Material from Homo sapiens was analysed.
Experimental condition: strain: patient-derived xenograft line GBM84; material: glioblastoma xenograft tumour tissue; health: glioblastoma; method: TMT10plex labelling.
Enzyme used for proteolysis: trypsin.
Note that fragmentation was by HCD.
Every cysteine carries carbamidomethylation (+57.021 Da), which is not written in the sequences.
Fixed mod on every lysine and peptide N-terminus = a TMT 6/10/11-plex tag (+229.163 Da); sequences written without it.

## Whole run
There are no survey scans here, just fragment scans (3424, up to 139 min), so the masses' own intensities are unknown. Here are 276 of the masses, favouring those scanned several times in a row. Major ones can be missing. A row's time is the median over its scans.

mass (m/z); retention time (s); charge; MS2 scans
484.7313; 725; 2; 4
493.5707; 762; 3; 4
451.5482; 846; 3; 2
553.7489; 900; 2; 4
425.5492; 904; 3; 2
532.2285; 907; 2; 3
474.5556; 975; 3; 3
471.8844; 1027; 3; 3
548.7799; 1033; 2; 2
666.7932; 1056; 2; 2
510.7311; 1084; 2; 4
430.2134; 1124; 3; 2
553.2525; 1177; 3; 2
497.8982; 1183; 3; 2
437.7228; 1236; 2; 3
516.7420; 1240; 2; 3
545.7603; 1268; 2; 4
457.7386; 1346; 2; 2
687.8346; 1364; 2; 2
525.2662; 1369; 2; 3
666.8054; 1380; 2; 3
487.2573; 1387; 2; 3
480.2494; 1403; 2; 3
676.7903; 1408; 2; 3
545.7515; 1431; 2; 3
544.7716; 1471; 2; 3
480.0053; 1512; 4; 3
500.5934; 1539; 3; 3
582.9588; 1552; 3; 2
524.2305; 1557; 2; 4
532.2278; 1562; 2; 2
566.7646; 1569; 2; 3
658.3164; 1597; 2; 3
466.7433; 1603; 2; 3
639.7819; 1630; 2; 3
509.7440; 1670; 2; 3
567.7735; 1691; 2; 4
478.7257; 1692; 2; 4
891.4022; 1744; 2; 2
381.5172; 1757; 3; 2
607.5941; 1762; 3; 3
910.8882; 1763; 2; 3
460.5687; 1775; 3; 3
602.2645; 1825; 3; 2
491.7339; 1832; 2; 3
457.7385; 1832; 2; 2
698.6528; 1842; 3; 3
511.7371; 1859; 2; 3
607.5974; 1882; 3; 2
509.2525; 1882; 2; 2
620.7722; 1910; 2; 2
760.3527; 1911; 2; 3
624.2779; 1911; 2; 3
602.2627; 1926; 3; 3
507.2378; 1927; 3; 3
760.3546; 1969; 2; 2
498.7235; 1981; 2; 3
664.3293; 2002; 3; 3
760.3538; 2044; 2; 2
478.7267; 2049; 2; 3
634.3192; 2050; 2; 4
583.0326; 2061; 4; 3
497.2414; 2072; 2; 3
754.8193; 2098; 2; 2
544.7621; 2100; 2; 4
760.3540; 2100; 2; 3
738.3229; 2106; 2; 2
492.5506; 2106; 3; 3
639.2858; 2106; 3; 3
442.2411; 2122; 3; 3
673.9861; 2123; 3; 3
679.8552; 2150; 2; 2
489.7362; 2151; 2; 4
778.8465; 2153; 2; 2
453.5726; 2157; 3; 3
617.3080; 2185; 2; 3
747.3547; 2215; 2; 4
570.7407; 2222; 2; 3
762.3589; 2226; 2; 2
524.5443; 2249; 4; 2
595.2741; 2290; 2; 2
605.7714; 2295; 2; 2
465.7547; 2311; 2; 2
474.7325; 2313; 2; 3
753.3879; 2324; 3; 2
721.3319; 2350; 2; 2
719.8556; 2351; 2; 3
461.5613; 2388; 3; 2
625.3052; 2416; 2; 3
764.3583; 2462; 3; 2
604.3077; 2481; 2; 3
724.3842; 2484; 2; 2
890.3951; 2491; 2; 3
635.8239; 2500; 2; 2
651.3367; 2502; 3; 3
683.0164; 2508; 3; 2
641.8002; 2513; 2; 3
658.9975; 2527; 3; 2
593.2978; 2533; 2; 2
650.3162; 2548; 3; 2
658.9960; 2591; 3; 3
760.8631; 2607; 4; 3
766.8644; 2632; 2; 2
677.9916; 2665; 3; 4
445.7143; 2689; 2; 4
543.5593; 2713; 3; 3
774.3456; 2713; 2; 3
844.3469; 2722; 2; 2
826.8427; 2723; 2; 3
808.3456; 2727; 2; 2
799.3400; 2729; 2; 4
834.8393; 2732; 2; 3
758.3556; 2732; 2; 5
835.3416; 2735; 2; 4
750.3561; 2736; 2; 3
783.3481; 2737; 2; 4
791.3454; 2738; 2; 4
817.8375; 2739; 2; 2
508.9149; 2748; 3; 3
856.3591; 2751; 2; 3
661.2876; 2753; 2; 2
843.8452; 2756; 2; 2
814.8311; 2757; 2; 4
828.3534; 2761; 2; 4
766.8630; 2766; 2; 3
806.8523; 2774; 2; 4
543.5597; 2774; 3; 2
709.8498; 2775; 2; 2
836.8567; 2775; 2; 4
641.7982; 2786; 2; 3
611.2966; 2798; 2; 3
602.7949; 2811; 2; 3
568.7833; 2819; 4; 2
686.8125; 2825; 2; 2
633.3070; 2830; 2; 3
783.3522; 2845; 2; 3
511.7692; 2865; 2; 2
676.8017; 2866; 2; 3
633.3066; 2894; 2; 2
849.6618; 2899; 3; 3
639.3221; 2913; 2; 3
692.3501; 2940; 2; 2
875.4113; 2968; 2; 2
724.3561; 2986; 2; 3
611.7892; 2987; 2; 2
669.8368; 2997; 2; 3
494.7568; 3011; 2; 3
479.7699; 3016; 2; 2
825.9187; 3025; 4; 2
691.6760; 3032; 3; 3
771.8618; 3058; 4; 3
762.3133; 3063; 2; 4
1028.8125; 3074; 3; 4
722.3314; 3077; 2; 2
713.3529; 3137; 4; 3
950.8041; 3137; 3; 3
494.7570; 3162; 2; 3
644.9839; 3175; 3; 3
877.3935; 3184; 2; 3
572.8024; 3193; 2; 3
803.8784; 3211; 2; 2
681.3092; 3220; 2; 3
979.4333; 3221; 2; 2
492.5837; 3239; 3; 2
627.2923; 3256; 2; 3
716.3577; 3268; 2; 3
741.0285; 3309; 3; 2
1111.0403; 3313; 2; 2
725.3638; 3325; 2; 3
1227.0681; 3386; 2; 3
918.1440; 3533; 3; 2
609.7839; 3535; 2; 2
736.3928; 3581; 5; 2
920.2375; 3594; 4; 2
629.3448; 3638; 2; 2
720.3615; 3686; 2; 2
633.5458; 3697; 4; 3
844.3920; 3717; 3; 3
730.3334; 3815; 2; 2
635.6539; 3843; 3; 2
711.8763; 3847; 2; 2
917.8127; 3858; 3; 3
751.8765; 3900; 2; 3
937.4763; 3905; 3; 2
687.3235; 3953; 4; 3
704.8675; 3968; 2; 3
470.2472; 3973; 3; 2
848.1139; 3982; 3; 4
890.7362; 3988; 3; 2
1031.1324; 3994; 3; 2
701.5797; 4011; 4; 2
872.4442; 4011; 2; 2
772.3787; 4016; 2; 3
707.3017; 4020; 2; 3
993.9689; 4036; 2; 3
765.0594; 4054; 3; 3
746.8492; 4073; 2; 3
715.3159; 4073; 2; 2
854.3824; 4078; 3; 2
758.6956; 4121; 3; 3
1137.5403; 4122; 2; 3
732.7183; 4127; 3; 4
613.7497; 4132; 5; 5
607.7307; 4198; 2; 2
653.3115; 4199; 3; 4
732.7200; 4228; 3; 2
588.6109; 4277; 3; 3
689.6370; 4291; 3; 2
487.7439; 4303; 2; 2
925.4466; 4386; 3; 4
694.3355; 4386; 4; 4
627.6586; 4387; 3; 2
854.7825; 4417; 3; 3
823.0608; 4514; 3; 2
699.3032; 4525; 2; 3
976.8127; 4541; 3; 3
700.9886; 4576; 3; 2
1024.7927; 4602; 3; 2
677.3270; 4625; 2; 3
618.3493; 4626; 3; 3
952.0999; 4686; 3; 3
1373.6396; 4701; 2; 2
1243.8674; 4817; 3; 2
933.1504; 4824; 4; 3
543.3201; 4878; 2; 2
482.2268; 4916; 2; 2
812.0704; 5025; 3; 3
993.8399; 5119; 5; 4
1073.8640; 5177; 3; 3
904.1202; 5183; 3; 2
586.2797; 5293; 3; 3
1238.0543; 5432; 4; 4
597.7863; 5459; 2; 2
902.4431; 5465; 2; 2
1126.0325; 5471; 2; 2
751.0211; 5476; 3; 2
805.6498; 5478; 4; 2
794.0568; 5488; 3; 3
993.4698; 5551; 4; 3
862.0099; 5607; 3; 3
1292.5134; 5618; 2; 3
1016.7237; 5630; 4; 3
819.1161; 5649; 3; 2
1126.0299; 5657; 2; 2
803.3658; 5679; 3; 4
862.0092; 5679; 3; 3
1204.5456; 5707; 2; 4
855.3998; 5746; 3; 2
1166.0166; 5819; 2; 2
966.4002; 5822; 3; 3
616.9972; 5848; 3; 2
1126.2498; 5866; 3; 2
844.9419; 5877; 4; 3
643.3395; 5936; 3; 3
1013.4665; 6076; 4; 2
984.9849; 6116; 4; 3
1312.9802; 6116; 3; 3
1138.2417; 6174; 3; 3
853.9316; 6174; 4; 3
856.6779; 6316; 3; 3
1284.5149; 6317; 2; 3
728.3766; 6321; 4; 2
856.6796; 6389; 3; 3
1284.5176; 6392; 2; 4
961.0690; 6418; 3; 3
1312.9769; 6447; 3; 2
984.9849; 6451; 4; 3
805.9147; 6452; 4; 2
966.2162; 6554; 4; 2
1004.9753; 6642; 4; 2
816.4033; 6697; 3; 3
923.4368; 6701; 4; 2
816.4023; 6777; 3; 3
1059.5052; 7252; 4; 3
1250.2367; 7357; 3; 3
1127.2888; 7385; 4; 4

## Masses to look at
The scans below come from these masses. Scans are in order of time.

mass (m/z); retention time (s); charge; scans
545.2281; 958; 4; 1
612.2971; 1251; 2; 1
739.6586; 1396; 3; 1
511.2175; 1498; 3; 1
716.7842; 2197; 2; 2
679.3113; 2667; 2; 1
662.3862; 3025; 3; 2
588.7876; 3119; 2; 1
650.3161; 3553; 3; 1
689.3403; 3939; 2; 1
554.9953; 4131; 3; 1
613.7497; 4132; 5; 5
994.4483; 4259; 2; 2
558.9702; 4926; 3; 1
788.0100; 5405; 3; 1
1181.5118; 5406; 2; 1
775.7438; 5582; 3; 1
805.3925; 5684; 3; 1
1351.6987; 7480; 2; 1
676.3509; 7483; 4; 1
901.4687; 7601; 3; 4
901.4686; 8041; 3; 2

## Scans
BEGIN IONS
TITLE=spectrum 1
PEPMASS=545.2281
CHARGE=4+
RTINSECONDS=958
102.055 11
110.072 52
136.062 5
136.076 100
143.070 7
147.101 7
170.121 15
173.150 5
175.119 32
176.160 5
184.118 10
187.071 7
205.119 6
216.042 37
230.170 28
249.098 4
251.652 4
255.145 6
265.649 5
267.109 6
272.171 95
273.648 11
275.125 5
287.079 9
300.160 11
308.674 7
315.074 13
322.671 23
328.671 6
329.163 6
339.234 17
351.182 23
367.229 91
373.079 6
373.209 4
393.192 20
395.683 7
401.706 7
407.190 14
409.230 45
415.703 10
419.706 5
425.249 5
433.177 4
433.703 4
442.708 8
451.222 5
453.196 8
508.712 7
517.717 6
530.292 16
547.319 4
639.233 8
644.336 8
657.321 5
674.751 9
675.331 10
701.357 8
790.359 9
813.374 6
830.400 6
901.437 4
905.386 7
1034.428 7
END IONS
Peptide: HYNGEAY(+79.97)EDDEHHPR
Est. probability: 99%
Lower-ranked matches: none found
Labelled peaks: 102.055 [immonium E], 110.072 [immonium H], 136.076 [immonium Y], 175.119 [y_1], 184.118 [b_1^2], 187.071 [internal GE], 205.119 [y_3^2], 216.042 [immonium Y(ph)], 230.170 [cleaved tag], 249.098 [internal EH-H2O], 255.145 [y_2-NH3], 265.649 [b_2^2], 267.109 [internal EH], 272.171 [y_2], 273.648 [y_4^2], 275.125 [internal HH], 287.079 [internal AY(+79.97)-CO], 315.074 [internal AY(+79.97)], 322.671 [b_3^2], 329.163 [y_5-H2O^2], 339.234 [a_1], 351.182 [b_4^2], 367.229 [b_1], 373.079 [internal Y(+79.97)E], 395.683 [y_6^2], 407.190 [b_5-NH3^2], 409.230 [y_3], 415.703 [b_5^2], 442.708 [b_6-NH3^2], 451.222 [b_6^2], 453.196 [y_7^2], 508.712 [y_8-H2O^2], 517.717 [y_8^2], 530.292 [b_2], 639.233 [y_9^2], 644.336 [b_3], 657.321 [y_5-H2O], 674.751 [y_10^2], 675.331 [y_5], 701.357 [b_4], 790.359 [y_6], 813.374 [b_5-NH3], 830.400 [b_5], 901.437 [b_6], 905.386 [y_7], 1034.428 [y_8]

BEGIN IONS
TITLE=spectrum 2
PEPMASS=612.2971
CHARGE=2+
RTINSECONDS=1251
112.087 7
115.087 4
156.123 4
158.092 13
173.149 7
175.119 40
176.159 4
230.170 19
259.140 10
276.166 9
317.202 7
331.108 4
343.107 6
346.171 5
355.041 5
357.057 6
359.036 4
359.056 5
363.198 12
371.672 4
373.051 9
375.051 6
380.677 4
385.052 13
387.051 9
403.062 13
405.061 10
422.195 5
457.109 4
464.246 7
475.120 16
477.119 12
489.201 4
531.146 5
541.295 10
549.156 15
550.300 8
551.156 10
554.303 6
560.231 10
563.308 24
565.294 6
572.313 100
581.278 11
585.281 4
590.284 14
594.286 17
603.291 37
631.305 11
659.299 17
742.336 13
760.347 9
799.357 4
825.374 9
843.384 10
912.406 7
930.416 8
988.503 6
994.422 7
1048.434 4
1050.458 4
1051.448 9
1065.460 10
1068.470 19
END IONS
Peptide: SY(+79.97)VTTSTR
Est. probability: 99%
Lower-ranked matches: none found
Labelled peaks: 112.087 [immonium R-NH3], 158.092 [y_1-NH3], 175.119 [y_1], 230.170 [cleaved tag], 259.140 [y_2-NH3], 276.166 [y_2], 317.202 [b_1], 346.171 [y_3-NH3], 363.198 [y_3], 464.246 [y_4], 560.231 [b_2], 563.308 [prec-H3PO4^2], 565.294 [y_5], 603.291 [prec-H2O^2], 631.305 [a_3], 659.299 [b_3], 742.336 [b_4-H2O], 760.347 [b_4], 843.384 [b_5-H2O], 930.416 [b_6-H2O]

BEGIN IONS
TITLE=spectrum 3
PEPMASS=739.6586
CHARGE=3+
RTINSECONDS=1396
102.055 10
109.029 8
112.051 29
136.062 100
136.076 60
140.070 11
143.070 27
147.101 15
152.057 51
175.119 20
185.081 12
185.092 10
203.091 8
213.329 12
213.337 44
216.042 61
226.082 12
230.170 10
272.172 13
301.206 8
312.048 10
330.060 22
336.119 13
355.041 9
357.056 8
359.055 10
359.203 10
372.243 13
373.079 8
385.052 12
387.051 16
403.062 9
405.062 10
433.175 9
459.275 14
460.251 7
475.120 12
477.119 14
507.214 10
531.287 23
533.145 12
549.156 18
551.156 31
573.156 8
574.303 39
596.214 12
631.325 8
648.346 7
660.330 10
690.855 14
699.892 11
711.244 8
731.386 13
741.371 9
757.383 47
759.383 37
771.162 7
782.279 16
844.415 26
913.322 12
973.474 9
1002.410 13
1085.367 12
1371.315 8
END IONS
Peptide: AASDGQY(+79.97)ENQSPEATSPR
Est. probability: 99%
Lower-ranked matches: none found
Labelled peaks: 102.055 [immonium E], 136.076 [immonium Y], 175.119 [y_1], 216.042 [immonium Y(ph)], 230.170 [cleaved tag], 272.172 [y_2], 301.206 [b_1], 359.203 [y_3], 372.243 [b_2], 459.275 [b_3], 460.251 [y_4], 531.287 [y_5], 574.303 [b_4], 631.325 [b_5], 660.330 [y_6], 731.386 [a_6], 741.371 [b_6-H2O], 757.383 [y_7], 759.383 [b_6], 844.415 [y_8], 1002.410 [b_7]

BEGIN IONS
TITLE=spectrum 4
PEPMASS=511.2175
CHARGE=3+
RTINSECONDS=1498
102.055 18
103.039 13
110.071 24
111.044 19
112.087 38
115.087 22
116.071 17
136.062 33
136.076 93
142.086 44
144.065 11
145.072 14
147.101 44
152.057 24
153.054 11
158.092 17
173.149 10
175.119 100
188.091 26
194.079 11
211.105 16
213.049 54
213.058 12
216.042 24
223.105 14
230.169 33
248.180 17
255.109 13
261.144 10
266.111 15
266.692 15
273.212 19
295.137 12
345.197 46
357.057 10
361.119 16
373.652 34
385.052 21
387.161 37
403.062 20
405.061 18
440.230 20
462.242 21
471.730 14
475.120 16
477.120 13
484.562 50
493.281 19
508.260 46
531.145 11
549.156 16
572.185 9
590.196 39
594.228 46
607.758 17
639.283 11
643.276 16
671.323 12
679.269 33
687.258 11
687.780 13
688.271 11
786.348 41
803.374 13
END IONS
Peptide: DYYDRGY(+79.97)DR
Est. probability: 99%
Lower-ranked matches: none found
Labelled peaks: 112.087 [immonium R-NH3], 136.076 [immonium Y], 158.092 [y_1-NH3], 175.119 [y_1], 216.042 [immonium Y(ph)], 230.169 [cleaved tag], 345.197 [b_1], 373.652 [y_5^2], 471.730 [b_5^2], 508.260 [b_2], 572.185 [y_4-H2O], 590.196 [y_4], 594.228 [y_8^2], 671.323 [b_3], 679.269 [b_8^2], 786.348 [b_4]

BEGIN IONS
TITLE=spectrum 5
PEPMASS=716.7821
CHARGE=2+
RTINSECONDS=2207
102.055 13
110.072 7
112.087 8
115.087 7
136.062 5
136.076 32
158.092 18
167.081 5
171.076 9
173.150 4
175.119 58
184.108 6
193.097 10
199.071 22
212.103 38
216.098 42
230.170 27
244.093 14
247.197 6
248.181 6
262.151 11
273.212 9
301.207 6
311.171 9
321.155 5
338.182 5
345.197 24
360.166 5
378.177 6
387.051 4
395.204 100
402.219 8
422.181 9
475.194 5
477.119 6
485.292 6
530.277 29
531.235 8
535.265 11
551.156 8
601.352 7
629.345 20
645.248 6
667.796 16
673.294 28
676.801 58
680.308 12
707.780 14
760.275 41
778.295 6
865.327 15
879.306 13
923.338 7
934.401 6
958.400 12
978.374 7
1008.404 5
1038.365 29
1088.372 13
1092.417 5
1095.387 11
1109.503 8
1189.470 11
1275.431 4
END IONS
Peptide: DGY(+79.97)DYDGYR
Est. probability: 99%
Lower-ranked matches: none found
Labelled peaks: 112.087 [immonium R-NH3], 136.076 [immonium Y], 158.092 [y_1-NH3], 175.119 [y_1], 230.170 [cleaved tag], 321.155 [y_2-NH3], 338.182 [y_2], 345.197 [b_1], 378.177 [y_3-NH3], 395.204 [y_3], 402.219 [b_2], 645.248 [b_3], 667.796 [prec-H3PO4^2], 673.294 [y_5], 707.780 [prec-H2O^2], 760.275 [b_4], 923.338 [b_5], 1038.365 [b_6], 1088.372 [y_8], 1095.387 [b_7]

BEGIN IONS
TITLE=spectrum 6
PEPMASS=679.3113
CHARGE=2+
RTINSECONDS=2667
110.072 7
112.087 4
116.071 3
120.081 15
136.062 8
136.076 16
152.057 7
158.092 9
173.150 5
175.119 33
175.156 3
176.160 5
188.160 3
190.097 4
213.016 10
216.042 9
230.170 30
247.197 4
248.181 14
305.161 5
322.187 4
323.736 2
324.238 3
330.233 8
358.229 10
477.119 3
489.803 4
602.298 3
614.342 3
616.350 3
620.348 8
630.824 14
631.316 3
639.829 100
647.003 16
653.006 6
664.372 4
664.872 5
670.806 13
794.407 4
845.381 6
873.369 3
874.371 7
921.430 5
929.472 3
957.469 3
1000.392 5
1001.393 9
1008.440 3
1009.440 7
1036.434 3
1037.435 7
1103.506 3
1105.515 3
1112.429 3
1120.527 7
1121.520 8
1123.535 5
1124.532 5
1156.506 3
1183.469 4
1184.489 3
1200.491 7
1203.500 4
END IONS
Peptide: QGTY(+79.97)GGYFR
Est. probability: 98%
Lower-ranked matches: none found
Labelled peaks: 112.087 [immonium R-NH3], 120.081 [immonium F], 136.076 [immonium Y], 158.092 [y_1-NH3], 175.119 [y_1], 216.042 [immonium Y(ph)], 230.170 [cleaved tag], 305.161 [y_2-NH3], 322.187 [y_2], 330.233 [a_1], 358.229 [b_1], 845.381 [a_6], 873.369 [b_6], 1000.392 [y_8], 1008.440 [a_7], 1036.434 [b_7]

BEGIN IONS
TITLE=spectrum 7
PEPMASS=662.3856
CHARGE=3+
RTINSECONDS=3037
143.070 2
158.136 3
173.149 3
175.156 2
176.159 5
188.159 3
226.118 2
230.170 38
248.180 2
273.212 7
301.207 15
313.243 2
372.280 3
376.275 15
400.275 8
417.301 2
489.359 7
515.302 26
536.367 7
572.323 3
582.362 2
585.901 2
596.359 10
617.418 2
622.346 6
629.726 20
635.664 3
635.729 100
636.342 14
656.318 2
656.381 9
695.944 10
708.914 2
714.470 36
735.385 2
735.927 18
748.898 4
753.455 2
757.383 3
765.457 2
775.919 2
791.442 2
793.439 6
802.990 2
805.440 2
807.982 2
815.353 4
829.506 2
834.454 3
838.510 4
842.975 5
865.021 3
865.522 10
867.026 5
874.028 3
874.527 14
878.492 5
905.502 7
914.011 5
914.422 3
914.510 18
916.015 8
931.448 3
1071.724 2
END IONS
Peptide: AVDGY(+79.97)VKPQIK
Est. probability: 99%
Lower-ranked matches: none found
Labelled peaks: 226.118 [internal PQ], 230.170 [cleaved tag], 273.212 [a_1], 301.207 [b_1], 372.280 [a_2], 376.275 [y_1], 400.275 [b_2], 489.359 [y_2], 515.302 [b_3], 536.367 [y_5^2], 572.323 [b_4], 585.901 [y_6^2], 617.418 [y_3], 629.726 [prec-H3PO4^3], 636.342 [b_7^2], 656.381 [prec-H2O^3], 714.470 [y_4], 735.927 [y_8^2], 748.898 [b_9^2], 757.383 [internal GY(+79.97)VK], 793.439 [y_9^2], 805.440 [b_10^2], 815.353 [b_5], 834.454 [y_10-NH3^2], 842.975 [y_10^2], 914.422 [b_6], 1071.724 [y_5]

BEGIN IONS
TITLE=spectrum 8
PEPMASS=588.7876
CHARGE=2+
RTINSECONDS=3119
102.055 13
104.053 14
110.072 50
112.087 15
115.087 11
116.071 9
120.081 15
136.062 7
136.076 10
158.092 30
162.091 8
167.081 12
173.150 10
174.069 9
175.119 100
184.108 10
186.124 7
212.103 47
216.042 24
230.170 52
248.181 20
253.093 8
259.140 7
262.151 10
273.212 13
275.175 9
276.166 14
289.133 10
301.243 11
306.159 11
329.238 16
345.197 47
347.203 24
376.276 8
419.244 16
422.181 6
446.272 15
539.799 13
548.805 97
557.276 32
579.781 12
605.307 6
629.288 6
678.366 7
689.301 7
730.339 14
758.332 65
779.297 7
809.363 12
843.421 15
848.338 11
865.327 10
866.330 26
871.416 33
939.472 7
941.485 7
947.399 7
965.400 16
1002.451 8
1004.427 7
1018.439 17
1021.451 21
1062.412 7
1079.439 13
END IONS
Peptide: VY(+79.97)GELMR
Est. probability: 99%
Lower-ranked matches: none found
Labelled peaks: 102.055 [immonium E], 104.053 [immonium M], 112.087 [immonium R-NH3], 136.076 [immonium Y], 158.092 [y_1-NH3], 175.119 [y_1], 216.042 [immonium Y(ph)], 230.170 [cleaved tag], 289.133 [y_2-NH3], 301.243 [a_1], 306.159 [y_2], 329.238 [b_1], 419.244 [y_3], 539.799 [prec-H3PO4^2], 579.781 [prec-H2O^2], 605.307 [y_5], 629.288 [b_3], 730.339 [a_4], 758.332 [b_4], 843.421 [a_5], 848.338 [y_6], 871.416 [b_5], 1002.451 [b_6]

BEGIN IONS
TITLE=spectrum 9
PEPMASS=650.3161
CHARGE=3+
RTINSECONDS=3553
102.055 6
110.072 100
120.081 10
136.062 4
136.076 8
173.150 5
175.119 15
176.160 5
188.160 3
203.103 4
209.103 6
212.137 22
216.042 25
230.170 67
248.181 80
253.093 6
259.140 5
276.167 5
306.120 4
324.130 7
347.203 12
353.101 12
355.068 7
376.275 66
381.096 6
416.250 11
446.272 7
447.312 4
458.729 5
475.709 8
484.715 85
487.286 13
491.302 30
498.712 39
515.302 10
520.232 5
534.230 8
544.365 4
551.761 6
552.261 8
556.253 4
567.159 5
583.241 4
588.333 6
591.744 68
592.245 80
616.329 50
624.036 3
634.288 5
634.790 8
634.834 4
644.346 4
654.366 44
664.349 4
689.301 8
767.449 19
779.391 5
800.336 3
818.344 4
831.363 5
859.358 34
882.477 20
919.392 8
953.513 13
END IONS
Peptide: WAEY(+79.97)HADIYDK
Est. probability: 99%
Lower-ranked matches: none found
Labelled peaks: 102.055 [immonium E], 110.072 [immonium H], 136.076 [immonium Y], 209.103 [internal HA], 216.042 [immonium Y(ph)], 230.170 [cleaved tag], 324.130 [internal HAD], 353.101 [internal Y(+79.97)H-CO], 376.275 [y_1], 381.096 [internal Y(+79.97)H], 416.250 [b_1], 487.286 [b_2], 491.302 [y_2], 498.712 [b_5^2], 534.230 [b_6^2], 567.159 [internal Y(+79.97)HAD], 588.333 [a_3], 591.744 [b_7^2], 592.245 [b_7^2 iso1], 616.329 [b_3], 654.366 [y_3], 767.449 [y_4], 831.363 [a_4], 859.358 [b_4], 882.477 [y_5], 953.513 [y_6]

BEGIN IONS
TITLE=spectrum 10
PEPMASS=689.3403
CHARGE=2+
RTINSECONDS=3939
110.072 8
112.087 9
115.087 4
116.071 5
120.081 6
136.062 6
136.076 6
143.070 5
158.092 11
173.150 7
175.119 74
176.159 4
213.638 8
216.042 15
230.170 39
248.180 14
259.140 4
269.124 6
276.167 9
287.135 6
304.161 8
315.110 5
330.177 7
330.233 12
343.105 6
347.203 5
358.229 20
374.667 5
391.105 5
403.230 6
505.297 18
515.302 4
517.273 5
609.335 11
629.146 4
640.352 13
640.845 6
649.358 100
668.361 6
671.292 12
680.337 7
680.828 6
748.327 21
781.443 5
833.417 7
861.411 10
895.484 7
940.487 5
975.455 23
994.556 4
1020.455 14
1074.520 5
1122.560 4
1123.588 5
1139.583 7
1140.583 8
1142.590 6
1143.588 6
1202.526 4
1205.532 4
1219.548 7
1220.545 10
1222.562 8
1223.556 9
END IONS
Peptide: QFY(+79.97)INVER
Est. probability: 99%
Lower-ranked matches: none found
Labelled peaks: 112.087 [immonium R-NH3], 120.081 [immonium F], 136.076 [immonium Y], 158.092 [y_1-NH3], 175.119 [y_1], 216.042 [immonium Y(ph)], 230.170 [cleaved tag], 259.140 [y_4^2], 287.135 [y_2-NH3], 304.161 [y_2], 330.233 [a_1], 358.229 [b_1], 403.230 [y_3], 505.297 [b_2], 517.273 [y_4], 640.352 [prec-H3PO4^2], 680.337 [prec-H2O^2], 680.828 [prec-NH3^2], 748.327 [b_3], 833.417 [a_4], 861.411 [b_4], 975.455 [b_5], 1020.455 [y_7], 1074.520 [b_6]

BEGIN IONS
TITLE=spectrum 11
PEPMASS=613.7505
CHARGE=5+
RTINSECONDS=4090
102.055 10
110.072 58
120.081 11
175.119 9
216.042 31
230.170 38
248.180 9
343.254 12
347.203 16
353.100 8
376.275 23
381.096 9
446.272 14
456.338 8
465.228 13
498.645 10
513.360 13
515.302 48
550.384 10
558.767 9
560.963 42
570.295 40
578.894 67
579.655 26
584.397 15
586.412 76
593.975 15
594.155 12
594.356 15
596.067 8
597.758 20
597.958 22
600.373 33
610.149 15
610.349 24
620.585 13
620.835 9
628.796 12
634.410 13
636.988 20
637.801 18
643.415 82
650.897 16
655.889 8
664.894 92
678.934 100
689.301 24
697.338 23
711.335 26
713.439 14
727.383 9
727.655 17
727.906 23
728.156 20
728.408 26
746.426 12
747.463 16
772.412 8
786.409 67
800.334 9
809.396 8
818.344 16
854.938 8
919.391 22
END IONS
Peptide: LLGAEEKEY(+79.97)HAEGGKVPIK
Est. probability: 99%
Lower-ranked matches: none found
Labelled peaks: 102.055 [immonium E], 110.072 [immonium H], 216.042 [immonium Y(ph)], 230.170 [cleaved tag], 343.254 [b_1], 353.100 [internal Y(+79.97)H-CO], 376.275 [y_1], 381.096 [internal Y(+79.97)H], 456.338 [b_2], 498.645 [y_10^3], 513.360 [b_3], 550.384 [y_6^2], 570.295 [b_10^3], 578.894 [y_7^2], 579.655 [y_11^3], 584.397 [b_4], 586.412 [y_3], 593.975 [b_11^3], 594.155 [prec-H3PO4^5], 594.356 [prec-H3PO4^5 iso1], 600.373 [b_7^2], 610.149 [prec-H2O^5], 610.349 [prec-NH3^5], 634.410 [y_8-H2O^2], 636.988 [b_12^3], 643.415 [y_8^2], 655.889 [b_8-H2O^2], 664.894 [b_8^2], 678.934 [y_9^2], 713.439 [b_5], 747.463 [y_10^2], 786.409 [b_9^2], 854.938 [b_10^2]

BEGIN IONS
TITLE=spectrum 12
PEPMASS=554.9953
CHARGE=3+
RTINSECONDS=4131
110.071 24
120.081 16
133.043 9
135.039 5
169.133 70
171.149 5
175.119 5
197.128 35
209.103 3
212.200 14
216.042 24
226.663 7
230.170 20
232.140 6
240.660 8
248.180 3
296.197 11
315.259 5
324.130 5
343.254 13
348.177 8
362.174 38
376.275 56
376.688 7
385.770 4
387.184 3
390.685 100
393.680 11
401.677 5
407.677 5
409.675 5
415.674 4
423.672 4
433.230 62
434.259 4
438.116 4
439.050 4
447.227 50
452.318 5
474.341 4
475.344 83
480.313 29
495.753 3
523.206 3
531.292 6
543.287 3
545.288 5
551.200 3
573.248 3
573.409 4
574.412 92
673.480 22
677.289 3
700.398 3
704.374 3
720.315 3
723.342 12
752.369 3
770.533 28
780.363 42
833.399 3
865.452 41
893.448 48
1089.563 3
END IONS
Peptide: LHY(+79.97)GLPVVVK
Est. probability: 99%
Lower-ranked matches: none found
Labelled peaks: 110.071 [immonium H], 169.133 [internal PV-CO], 197.128 [internal PV], 216.042 [immonium Y(ph)], 230.170 [cleaved tag], 240.660 [b_2^2], 296.197 [internal PVV], 315.259 [a_1], 343.254 [b_1], 362.174 [b_3^2], 376.275 [y_1], 385.770 [y_5^2], 390.685 [b_4^2], 438.116 [internal HY(+79.97)G], 447.227 [b_5^2], 452.318 [a_2], 475.344 [y_2], 480.313 [b_2], 495.753 [b_6^2], 545.288 [b_7^2], 551.200 [internal HY(+79.97)GL], 574.412 [y_3], 673.480 [y_4], 723.342 [b_3], 752.369 [a_4], 770.533 [y_5], 780.363 [b_4], 865.452 [a_5], 893.448 [b_5], 1089.563 [b_7]

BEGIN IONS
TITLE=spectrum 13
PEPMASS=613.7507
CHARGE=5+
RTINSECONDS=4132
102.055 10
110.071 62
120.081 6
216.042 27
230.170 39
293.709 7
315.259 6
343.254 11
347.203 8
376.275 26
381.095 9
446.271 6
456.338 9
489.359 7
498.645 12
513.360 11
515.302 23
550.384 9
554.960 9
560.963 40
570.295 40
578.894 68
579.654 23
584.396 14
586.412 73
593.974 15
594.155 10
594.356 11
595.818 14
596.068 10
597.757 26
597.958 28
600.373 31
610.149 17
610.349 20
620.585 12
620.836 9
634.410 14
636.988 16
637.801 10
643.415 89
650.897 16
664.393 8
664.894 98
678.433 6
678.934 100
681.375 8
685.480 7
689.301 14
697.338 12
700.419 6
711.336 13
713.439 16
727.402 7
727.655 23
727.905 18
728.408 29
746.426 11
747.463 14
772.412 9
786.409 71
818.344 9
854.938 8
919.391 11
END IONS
Same precursor as scan 11. The peaks in common include that scan's y_3, y_6^2, y_7^2, y_8^2, y_9^2, y_10^2, y_10^3 and y_11^3.
Peptide: LLGAEEKEY(+79.97)HAEGGKVPIK
Est. probability: 99%
Lower-ranked matches: none found
Labelled peaks: 102.055 [immonium E], 110.071 [immonium H], 216.042 [immonium Y(ph)], 230.170 [cleaved tag], 293.709 [y_3^2], 315.259 [a_1], 343.254 [b_1], 376.275 [y_1], 381.095 [internal Y(+79.97)H], 456.338 [b_2], 489.359 [y_2], 498.645 [y_10^3], 513.360 [b_3], 550.384 [y_6^2], 570.295 [b_10^3], 578.894 [y_7^2], 579.654 [y_11^3], 584.396 [b_4], 586.412 [y_3], 593.974 [b_11^3], 594.155 [prec-H3PO4^5], 594.356 [prec-H3PO4^5 iso1], 600.373 [b_7^2], 610.149 [prec-H2O^5], 610.349 [prec-NH3^5], 634.410 [y_8-H2O^2], 636.988 [b_12^3], 643.415 [y_8^2], 664.894 [b_8^2], 678.934 [y_9^2], 685.480 [y_4], 713.439 [b_5], 747.463 [y_10^2], 786.409 [b_9^2], 854.938 [b_10^2]

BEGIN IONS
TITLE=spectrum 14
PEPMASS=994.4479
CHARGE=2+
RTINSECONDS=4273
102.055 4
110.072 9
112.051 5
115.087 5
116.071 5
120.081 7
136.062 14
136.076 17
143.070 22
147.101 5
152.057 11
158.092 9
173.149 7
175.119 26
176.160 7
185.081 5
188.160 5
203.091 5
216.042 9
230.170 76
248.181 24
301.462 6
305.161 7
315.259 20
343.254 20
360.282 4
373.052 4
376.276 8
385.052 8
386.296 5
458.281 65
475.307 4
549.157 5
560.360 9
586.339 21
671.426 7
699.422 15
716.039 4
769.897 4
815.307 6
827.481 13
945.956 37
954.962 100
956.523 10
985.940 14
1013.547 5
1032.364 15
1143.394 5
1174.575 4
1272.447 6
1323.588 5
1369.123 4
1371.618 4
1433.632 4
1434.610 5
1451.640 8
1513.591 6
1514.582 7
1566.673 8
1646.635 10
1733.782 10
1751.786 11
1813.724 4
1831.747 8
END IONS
Peptide: IDQLQEGCSY(+79.97)YFR
Est. probability: 55%
Lower-ranked matches: IDQLQEGCSYY(+79.97)FR (40%)
Too few site-determining ions to place the modification firmly.
Labelled peaks for the leading candidate: 102.055 [immonium E], 120.081 [immonium F], 136.076 [immonium Y], 158.092 [y_1-NH3], 175.119 [y_1], 216.042 [immonium Y(ph)], 230.170 [cleaved tag], 305.161 [y_2-NH3], 315.259 [a_1], 343.254 [b_1], 458.281 [b_2], 586.339 [b_3], 671.426 [a_4], 699.422 [b_4], 815.307 [y_5], 827.481 [b_5], 956.523 [b_6], 1013.547 [b_7], 1032.364 [y_7], 1143.394 [y_8-H2O], 1272.447 [y_9-NH3], 1513.591 [y_11-NH3], 1514.582 [y_11-NH3 iso1]

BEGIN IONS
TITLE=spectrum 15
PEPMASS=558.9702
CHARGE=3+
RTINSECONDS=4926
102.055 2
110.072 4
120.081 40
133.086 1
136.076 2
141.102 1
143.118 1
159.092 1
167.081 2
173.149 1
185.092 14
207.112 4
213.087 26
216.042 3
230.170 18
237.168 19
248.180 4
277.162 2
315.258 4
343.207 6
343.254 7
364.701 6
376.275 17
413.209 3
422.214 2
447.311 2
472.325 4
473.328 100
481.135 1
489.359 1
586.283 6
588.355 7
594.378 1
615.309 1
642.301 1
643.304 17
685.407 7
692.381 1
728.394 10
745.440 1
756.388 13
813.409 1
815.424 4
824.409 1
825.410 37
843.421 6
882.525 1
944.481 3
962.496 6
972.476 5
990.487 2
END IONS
Peptide: IY(+79.97)GISFPDPK
Est. probability: 99%
Lower-ranked matches: none found
Labelled peaks: 120.081 [immonium F], 136.076 [immonium Y], 185.092 [internal PD-CO], 213.087 [internal PD], 216.042 [immonium Y(ph)], 230.170 [cleaved tag], 237.168 [y_2^2], 315.258 [a_1], 343.207 [y_4^2], 343.254 [b_1], 376.275 [y_1], 473.328 [y_2], 586.283 [b_2], 588.355 [y_3], 615.309 [a_3], 643.304 [b_3], 685.407 [y_4], 728.394 [a_4], 756.388 [b_4], 815.424 [a_5], 825.410 [b_5-H2O], 843.421 [b_5], 962.496 [a_6], 972.476 [b_6-H2O], 990.487 [b_6]

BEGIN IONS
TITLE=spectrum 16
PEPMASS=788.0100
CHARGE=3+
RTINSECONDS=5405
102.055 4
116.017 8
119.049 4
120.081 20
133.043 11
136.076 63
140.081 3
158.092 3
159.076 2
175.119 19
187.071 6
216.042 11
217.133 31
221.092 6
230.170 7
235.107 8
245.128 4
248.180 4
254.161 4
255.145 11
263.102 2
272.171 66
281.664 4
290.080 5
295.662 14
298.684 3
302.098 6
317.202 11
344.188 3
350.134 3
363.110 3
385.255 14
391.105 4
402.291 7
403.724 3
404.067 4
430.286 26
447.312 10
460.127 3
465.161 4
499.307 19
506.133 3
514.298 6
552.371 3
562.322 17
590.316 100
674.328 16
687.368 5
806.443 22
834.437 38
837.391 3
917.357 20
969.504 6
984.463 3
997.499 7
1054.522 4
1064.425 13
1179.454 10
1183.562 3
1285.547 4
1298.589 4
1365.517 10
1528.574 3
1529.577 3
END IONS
Peptide: SLCPFYGEDFY(+79.97)CEIPR
Est. probability: 99%
Lower-ranked matches: none found
Labelled peaks: 102.055 [immonium E], 120.081 [immonium F], 133.043 [immonium C(cam)], 136.076 [immonium Y], 158.092 [y_1-NH3], 159.076 [internal GE-CO], 175.119 [y_1], 187.071 [internal GE], 216.042 [immonium Y(ph)], 217.133 [internal PF-CO], 221.092 [internal YG], 230.170 [cleaved tag], 235.107 [internal DF-CO], 245.128 [internal PF], 254.161 [y_2-H2O], 255.145 [y_2-NH3], 263.102 [internal DF], 272.171 [y_2], 290.080 [internal CE], 302.098 [internal GED], 317.202 [b_1], 350.134 [internal YGE], 363.110 [internal FY(+79.97)-CO], 385.255 [y_3], 391.105 [internal FY(+79.97)], 402.291 [a_2], 404.067 [internal Y(+79.97)C], 430.286 [b_2], 465.161 [internal YGED], 506.133 [internal DFY(+79.97)], 514.298 [y_4], 562.322 [a_3], 590.316 [b_3], 674.328 [y_5], 687.368 [b_4], 806.443 [a_5], 834.437 [b_5], 917.357 [y_6], 969.504 [a_6], 997.499 [b_6], 1054.522 [b_7], 1064.425 [y_7], 1179.454 [y_8], 1183.562 [b_8], 1298.589 [b_9], 1365.517 [y_10], 1528.574 [y_11], 1529.577 [y_11 iso1]

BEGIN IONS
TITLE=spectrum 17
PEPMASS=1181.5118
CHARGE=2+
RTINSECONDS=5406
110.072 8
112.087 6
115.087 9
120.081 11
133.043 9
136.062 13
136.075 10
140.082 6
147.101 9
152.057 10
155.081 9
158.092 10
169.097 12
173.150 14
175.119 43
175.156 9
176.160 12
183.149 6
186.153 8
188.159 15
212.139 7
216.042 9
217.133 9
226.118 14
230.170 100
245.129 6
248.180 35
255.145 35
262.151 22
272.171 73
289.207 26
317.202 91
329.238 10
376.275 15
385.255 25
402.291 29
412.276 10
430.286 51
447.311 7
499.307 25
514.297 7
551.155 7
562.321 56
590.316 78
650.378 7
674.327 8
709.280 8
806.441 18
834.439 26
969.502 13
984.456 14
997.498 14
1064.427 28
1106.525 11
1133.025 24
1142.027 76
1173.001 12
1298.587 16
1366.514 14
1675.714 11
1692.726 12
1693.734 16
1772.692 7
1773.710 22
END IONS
Same neutral mass as scan 16, in a different charge state and at about the same time. Recurring here: scan 16's b_6, b_9, y_1, y_2, y_3, y_4, y_5 and y_7.
Peptide: SLCPFYGEDFY(+79.97)CEIPR
Est. probability: 99%
Lower-ranked matches: none found
Labelled peaks: 112.087 [immonium R-NH3], 120.081 [immonium F], 133.043 [immonium C(cam)], 136.075 [immonium Y], 158.092 [y_1-NH3], 175.119 [y_1], 216.042 [immonium Y(ph)], 217.133 [internal PF-CO], 230.170 [cleaved tag], 245.129 [internal PF], 255.145 [y_2-NH3], 272.171 [y_2], 289.207 [a_1], 317.202 [b_1], 385.255 [y_3], 402.291 [a_2], 412.276 [b_2-H2O], 430.286 [b_2], 514.297 [y_4], 562.321 [a_3], 590.316 [b_3], 674.327 [y_5], 709.280 [internal PFYGED], 806.441 [a_5], 834.439 [b_5], 969.502 [a_6], 997.498 [b_6], 1064.427 [y_7], 1173.001 [prec-NH3^2], 1298.587 [b_9], 1772.692 [y_13]

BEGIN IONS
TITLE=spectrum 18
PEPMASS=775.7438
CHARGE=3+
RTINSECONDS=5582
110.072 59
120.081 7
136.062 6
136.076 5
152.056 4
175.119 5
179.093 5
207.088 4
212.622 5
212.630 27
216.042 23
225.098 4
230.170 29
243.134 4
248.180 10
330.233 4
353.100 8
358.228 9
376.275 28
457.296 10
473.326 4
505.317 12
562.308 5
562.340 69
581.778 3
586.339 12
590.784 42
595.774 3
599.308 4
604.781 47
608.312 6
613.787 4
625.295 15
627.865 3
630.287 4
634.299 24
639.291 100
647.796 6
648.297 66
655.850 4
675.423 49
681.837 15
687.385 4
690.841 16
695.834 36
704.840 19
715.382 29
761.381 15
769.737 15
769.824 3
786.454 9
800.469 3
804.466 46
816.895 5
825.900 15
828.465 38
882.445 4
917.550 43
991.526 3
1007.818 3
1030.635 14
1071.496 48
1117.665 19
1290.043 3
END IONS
Peptide: QVEELY(+79.97)HSLLELGEK
Est. probability: 99%
Lower-ranked matches: none found
Labelled peaks: 110.072 [immonium H], 136.076 [immonium Y], 207.088 [internal HS-H2O], 216.042 [immonium Y(ph)], 225.098 [internal HS], 230.170 [cleaved tag], 243.134 [internal EL], 330.233 [a_1], 358.228 [b_1], 376.275 [y_1], 457.296 [b_2], 505.317 [y_2], 562.340 [y_3], 586.339 [b_3], 595.774 [b_7-H2O^2], 604.781 [b_7^2], 627.865 [y_9^2], 639.291 [b_8-H2O^2], 648.297 [b_8^2], 675.423 [y_4], 687.385 [a_4], 695.834 [b_9-H2O^2], 704.840 [b_9^2], 715.382 [b_4], 761.381 [b_10^2], 769.737 [prec-H2O^3], 786.454 [y_5-H2O], 800.469 [a_5], 804.466 [y_5], 816.895 [b_11-H2O^2], 825.900 [b_11^2], 828.465 [b_5], 882.445 [b_12^2], 917.550 [y_6], 1030.635 [y_7], 1071.496 [b_6], 1117.665 [y_8]

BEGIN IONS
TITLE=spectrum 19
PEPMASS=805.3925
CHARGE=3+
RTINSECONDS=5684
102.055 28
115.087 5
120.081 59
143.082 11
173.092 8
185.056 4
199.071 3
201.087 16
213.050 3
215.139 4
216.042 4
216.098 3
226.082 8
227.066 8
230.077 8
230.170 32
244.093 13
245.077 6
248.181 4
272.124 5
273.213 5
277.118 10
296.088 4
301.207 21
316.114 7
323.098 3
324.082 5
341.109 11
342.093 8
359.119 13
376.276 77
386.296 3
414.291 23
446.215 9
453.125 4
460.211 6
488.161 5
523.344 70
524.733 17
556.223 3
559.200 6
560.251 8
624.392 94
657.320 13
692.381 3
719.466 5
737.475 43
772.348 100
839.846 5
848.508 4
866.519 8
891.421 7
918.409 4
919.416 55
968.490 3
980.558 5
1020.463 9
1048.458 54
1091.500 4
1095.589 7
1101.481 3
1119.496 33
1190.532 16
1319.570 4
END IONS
Peptide: AIY(+79.97)DFEAAEDNELTFK
Est. probability: 99%
Lower-ranked matches: none found
Labelled peaks: 102.055 [immonium E], 115.087 [internal AA-CO], 120.081 [immonium F], 143.082 [internal AA], 173.092 [internal EA-CO], 201.087 [internal EA], 215.139 [internal LT], 216.042 [immonium Y(ph)], 216.098 [internal NE-CO], 226.082 [internal NE-H2O], 227.066 [internal ED-H2O], 230.077 [internal DN], 230.170 [cleaved tag], 244.093 [internal NE], 245.077 [internal ED], 272.124 [internal EAA], 273.213 [a_1], 277.118 [internal FE], 301.207 [b_1], 316.114 [internal AED], 341.109 [internal EDN-H2O], 359.119 [internal EDN], 376.276 [y_1], 386.296 [a_2], 414.291 [b_2], 488.161 [internal EDNE], 523.344 [y_2], 624.392 [y_3], 657.320 [b_3], 719.466 [y_4-H2O], 737.475 [y_4], 772.348 [b_4], 848.508 [y_5-H2O], 866.519 [y_5], 891.421 [a_5], 919.416 [b_5], 980.558 [y_6], 1020.463 [a_6], 1048.458 [b_6], 1091.500 [a_7], 1095.589 [y_7], 1101.481 [b_7-H2O], 1119.496 [b_7], 1190.532 [b_8], 1319.570 [b_9]

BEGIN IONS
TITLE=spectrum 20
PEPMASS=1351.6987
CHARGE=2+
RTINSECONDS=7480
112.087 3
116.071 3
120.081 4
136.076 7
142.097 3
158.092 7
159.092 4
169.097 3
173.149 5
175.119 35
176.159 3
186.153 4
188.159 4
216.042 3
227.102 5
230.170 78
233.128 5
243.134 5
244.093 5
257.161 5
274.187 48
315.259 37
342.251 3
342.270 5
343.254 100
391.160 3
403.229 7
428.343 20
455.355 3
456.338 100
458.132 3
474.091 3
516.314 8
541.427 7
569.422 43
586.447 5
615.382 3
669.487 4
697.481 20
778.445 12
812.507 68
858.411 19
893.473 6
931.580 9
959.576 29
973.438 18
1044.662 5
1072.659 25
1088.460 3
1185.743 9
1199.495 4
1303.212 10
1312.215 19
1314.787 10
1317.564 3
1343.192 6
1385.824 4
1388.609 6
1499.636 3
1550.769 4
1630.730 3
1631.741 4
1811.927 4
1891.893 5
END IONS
Peptide: LIIQDFILEATQDDY(+79.97)VLEVR
Est. probability: 99%
Lower-ranked matches: none found
Labelled peaks: 112.087 [immonium R-NH3], 120.081 [immonium F], 136.076 [immonium Y], 158.092 [y_1-NH3], 175.119 [y_1], 216.042 [immonium Y(ph)], 230.170 [cleaved tag], 243.134 [internal LE], 244.093 [internal QD], 257.161 [y_2-NH3], 274.187 [y_2], 315.259 [a_1], 343.254 [b_1], 391.160 [internal QDF], 403.229 [y_3], 428.343 [a_2], 456.338 [b_2], 458.132 [internal DY(+79.97)V], 474.091 [internal DDY(+79.97)], 516.314 [y_4], 541.427 [a_3], 569.422 [b_3], 615.382 [y_5], 669.487 [a_4], 697.481 [b_4], 812.507 [b_5], 858.411 [y_6], 931.580 [a_6], 959.576 [b_6], 973.438 [y_7], 1044.662 [a_7], 1072.659 [b_7], 1088.460 [y_8], 1185.743 [b_8], 1199.495 [y_9-NH3], 1314.787 [b_9], 1317.564 [y_10], 1343.192 [prec-NH3^2], 1385.824 [b_10], 1388.609 [y_11], 1499.636 [y_12-H2O], 1630.730 [y_13], 1631.741 [y_13 iso1]

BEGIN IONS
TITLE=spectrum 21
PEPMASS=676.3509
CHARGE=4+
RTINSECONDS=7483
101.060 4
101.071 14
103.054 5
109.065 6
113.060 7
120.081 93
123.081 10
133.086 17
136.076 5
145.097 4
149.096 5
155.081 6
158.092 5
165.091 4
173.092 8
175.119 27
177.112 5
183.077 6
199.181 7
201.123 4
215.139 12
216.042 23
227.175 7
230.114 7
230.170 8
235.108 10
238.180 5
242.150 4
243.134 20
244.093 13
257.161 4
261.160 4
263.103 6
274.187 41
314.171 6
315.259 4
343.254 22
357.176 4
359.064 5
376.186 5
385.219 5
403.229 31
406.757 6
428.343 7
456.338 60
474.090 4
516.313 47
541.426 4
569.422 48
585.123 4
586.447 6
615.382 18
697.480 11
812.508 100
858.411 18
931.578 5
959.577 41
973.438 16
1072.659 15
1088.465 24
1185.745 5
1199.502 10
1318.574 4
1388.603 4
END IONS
The same neutral mass as scan 20, in a different charge state and at about the same time. The peaks in common include scan 20's y_2, y_3, y_4, y_5, y_6, y_7, y_8 and y_11.
Peptide: LIIQDFILEATQDDY(+79.97)VLEVR
Est. probability: 99%
Lower-ranked matches: none found
Labelled peaks: 101.071 [immonium Q], 120.081 [immonium F], 136.076 [immonium Y], 145.097 [internal AT-CO], 155.081 [internal AT-H2O], 158.092 [y_1-NH3], 173.092 [internal AT], 175.119 [y_1], 199.181 [internal II-CO], 215.139 [internal LE-CO], 216.042 [immonium Y(ph)], 227.175 [internal II], 230.114 [internal TQ], 230.170 [cleaved tag], 235.108 [internal DF-CO], 242.150 [internal IQ], 243.134 [internal LE], 244.093 [internal QD], 257.161 [y_2-NH3], 261.160 [internal FI], 263.103 [internal DF], 274.187 [y_2], 314.171 [internal LEA], 315.259 [a_1], 343.254 [b_1], 357.176 [internal IQD], 359.064 [internal DY(+79.97)], 376.186 [internal DFI], 385.219 [y_3-H2O], 403.229 [y_3], 428.343 [a_2], 456.338 [b_2], 474.090 [internal DDY(+79.97)], 516.313 [y_4], 541.426 [a_3], 569.422 [b_3], 615.382 [y_5], 697.480 [b_4], 812.508 [b_5], 858.411 [y_6], 931.578 [a_6], 959.577 [b_6], 973.438 [y_7], 1072.659 [b_7], 1088.465 [y_8], 1185.745 [b_8], 1199.502 [y_9-NH3], 1388.603 [y_11]

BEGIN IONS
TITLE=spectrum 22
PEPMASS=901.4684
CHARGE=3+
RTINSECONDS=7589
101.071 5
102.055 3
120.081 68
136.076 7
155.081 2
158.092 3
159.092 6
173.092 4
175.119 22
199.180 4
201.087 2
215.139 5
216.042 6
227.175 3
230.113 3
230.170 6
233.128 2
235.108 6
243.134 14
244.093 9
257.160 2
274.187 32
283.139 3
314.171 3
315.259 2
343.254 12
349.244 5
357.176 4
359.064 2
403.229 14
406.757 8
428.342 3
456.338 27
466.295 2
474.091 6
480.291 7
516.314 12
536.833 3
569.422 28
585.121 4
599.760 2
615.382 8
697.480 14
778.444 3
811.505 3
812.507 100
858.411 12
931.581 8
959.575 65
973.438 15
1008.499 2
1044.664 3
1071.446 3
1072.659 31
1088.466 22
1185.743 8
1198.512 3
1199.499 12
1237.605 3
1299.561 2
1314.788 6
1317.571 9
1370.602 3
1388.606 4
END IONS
The same neutral mass as scan 20, in a different charge state, but 2 min later. Recurring here: that scan's y_3, y_4, y_5, y_6, y_7, y_8, y_10 and y_11.
Peptide: LIIQDFILEATQDDY(+79.97)VLEVR
Est. probability: 99%
Lower-ranked matches: none found
Labelled peaks: 101.071 [immonium Q], 102.055 [immonium E], 120.081 [immonium F], 136.076 [immonium Y], 155.081 [internal AT-H2O], 158.092 [y_1-NH3], 173.092 [internal AT], 175.119 [y_1], 199.180 [internal II-CO], 201.087 [internal EA], 215.139 [internal LE-CO], 216.042 [immonium Y(ph)], 227.175 [internal II], 230.113 [internal TQ], 230.170 [cleaved tag], 243.134 [internal LE], 244.093 [internal QD], 257.160 [y_2-NH3], 274.187 [y_2], 314.171 [internal LEA], 315.259 [a_1], 343.254 [b_1], 357.176 [internal IQD], 359.064 [internal DY(+79.97)], 403.229 [y_3], 428.342 [a_2], 456.338 [b_2], 474.091 [internal DDY(+79.97)], 516.314 [y_4], 569.422 [b_3], 599.760 [y_9-H2O^2], 615.382 [y_5], 697.480 [b_4], 812.507 [b_5], 858.411 [y_6], 931.581 [a_6], 959.575 [b_6], 973.438 [y_7], 1044.664 [a_7], 1071.446 [y_8-NH3], 1072.659 [b_7], 1088.466 [y_8], 1185.743 [b_8], 1198.512 [y_9-H2O], 1199.499 [y_9-NH3], 1299.561 [y_10-H2O], 1314.788 [b_9], 1317.571 [y_10], 1370.602 [y_11-H2O], 1388.606 [y_11]

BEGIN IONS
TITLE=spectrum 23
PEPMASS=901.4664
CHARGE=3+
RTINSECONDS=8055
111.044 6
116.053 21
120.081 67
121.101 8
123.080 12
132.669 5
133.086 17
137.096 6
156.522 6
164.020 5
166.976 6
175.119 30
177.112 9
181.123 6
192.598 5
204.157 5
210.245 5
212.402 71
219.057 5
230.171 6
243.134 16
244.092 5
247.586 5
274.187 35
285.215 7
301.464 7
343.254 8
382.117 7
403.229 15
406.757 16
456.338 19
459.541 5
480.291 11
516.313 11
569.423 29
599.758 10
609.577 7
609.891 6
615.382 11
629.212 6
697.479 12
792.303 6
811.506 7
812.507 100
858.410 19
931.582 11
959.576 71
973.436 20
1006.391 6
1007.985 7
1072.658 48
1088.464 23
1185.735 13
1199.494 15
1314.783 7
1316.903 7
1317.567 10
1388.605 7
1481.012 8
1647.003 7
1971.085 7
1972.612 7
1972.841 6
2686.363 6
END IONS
The same neutral mass as scan 21, in a different charge state, but 10 min later. Shared peaks include scan 21's y_2, y_3, y_4, y_5, y_6, y_7, y_8 and y_11.
Peptide: LIIQDFILEATQDDY(+79.97)VLEVR
Est. probability: 99%
Lower-ranked matches: none found
Labelled peaks: 120.081 [immonium F], 175.119 [y_1], 230.171 [cleaved tag], 243.134 [internal LE], 244.092 [internal QD], 274.187 [y_2], 343.254 [b_1], 403.229 [y_3], 456.338 [b_2], 516.313 [y_4], 569.423 [b_3], 599.758 [y_9-H2O^2], 615.382 [y_5], 697.479 [b_4], 812.507 [b_5], 858.410 [y_6], 931.582 [a_6], 959.576 [b_6], 973.436 [y_7], 1072.658 [b_7], 1088.464 [y_8], 1185.735 [b_8], 1199.494 [y_9-NH3], 1314.783 [b_9], 1317.567 [y_10], 1388.605 [y_11]

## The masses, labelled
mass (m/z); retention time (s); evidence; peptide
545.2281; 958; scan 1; HYNGEAY(+79.97)EDDEHHPR
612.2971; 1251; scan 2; SY(+79.97)VTTSTR
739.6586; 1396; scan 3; AASDGQY(+79.97)ENQSPEATSPR
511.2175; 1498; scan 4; DYYDRGY(+79.97)DR
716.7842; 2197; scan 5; DGY(+79.97)DYDGYR
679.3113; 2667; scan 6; QGTY(+79.97)GGYFR
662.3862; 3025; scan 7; AVDGY(+79.97)VKPQIK
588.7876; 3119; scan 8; VY(+79.97)GELMR
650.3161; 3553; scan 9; WAEY(+79.97)HADIYDK
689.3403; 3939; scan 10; QFY(+79.97)INVER
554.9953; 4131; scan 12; LHY(+79.97)GLPVVVK
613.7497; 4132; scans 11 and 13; LLGAEEKEY(+79.97)HAEGGKVPIK
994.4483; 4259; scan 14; IDQLQEGCSY(+79.97)YFR (site uncertain)
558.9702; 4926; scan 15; IY(+79.97)GISFPDPK
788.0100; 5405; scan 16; SLCPFYGEDFY(+79.97)CEIPR
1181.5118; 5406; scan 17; SLCPFYGEDFY(+79.97)CEIPR
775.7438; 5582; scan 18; QVEELY(+79.97)HSLLELGEK
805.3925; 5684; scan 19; AIY(+79.97)DFEAAEDNELTFK
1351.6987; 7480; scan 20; LIIQDFILEATQDDY(+79.97)VLEVR
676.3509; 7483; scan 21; LIIQDFILEATQDDY(+79.97)VLEVR
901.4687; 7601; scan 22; LIIQDFILEATQDDY(+79.97)VLEVR
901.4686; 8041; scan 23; LIIQDFILEATQDDY(+79.97)VLEVR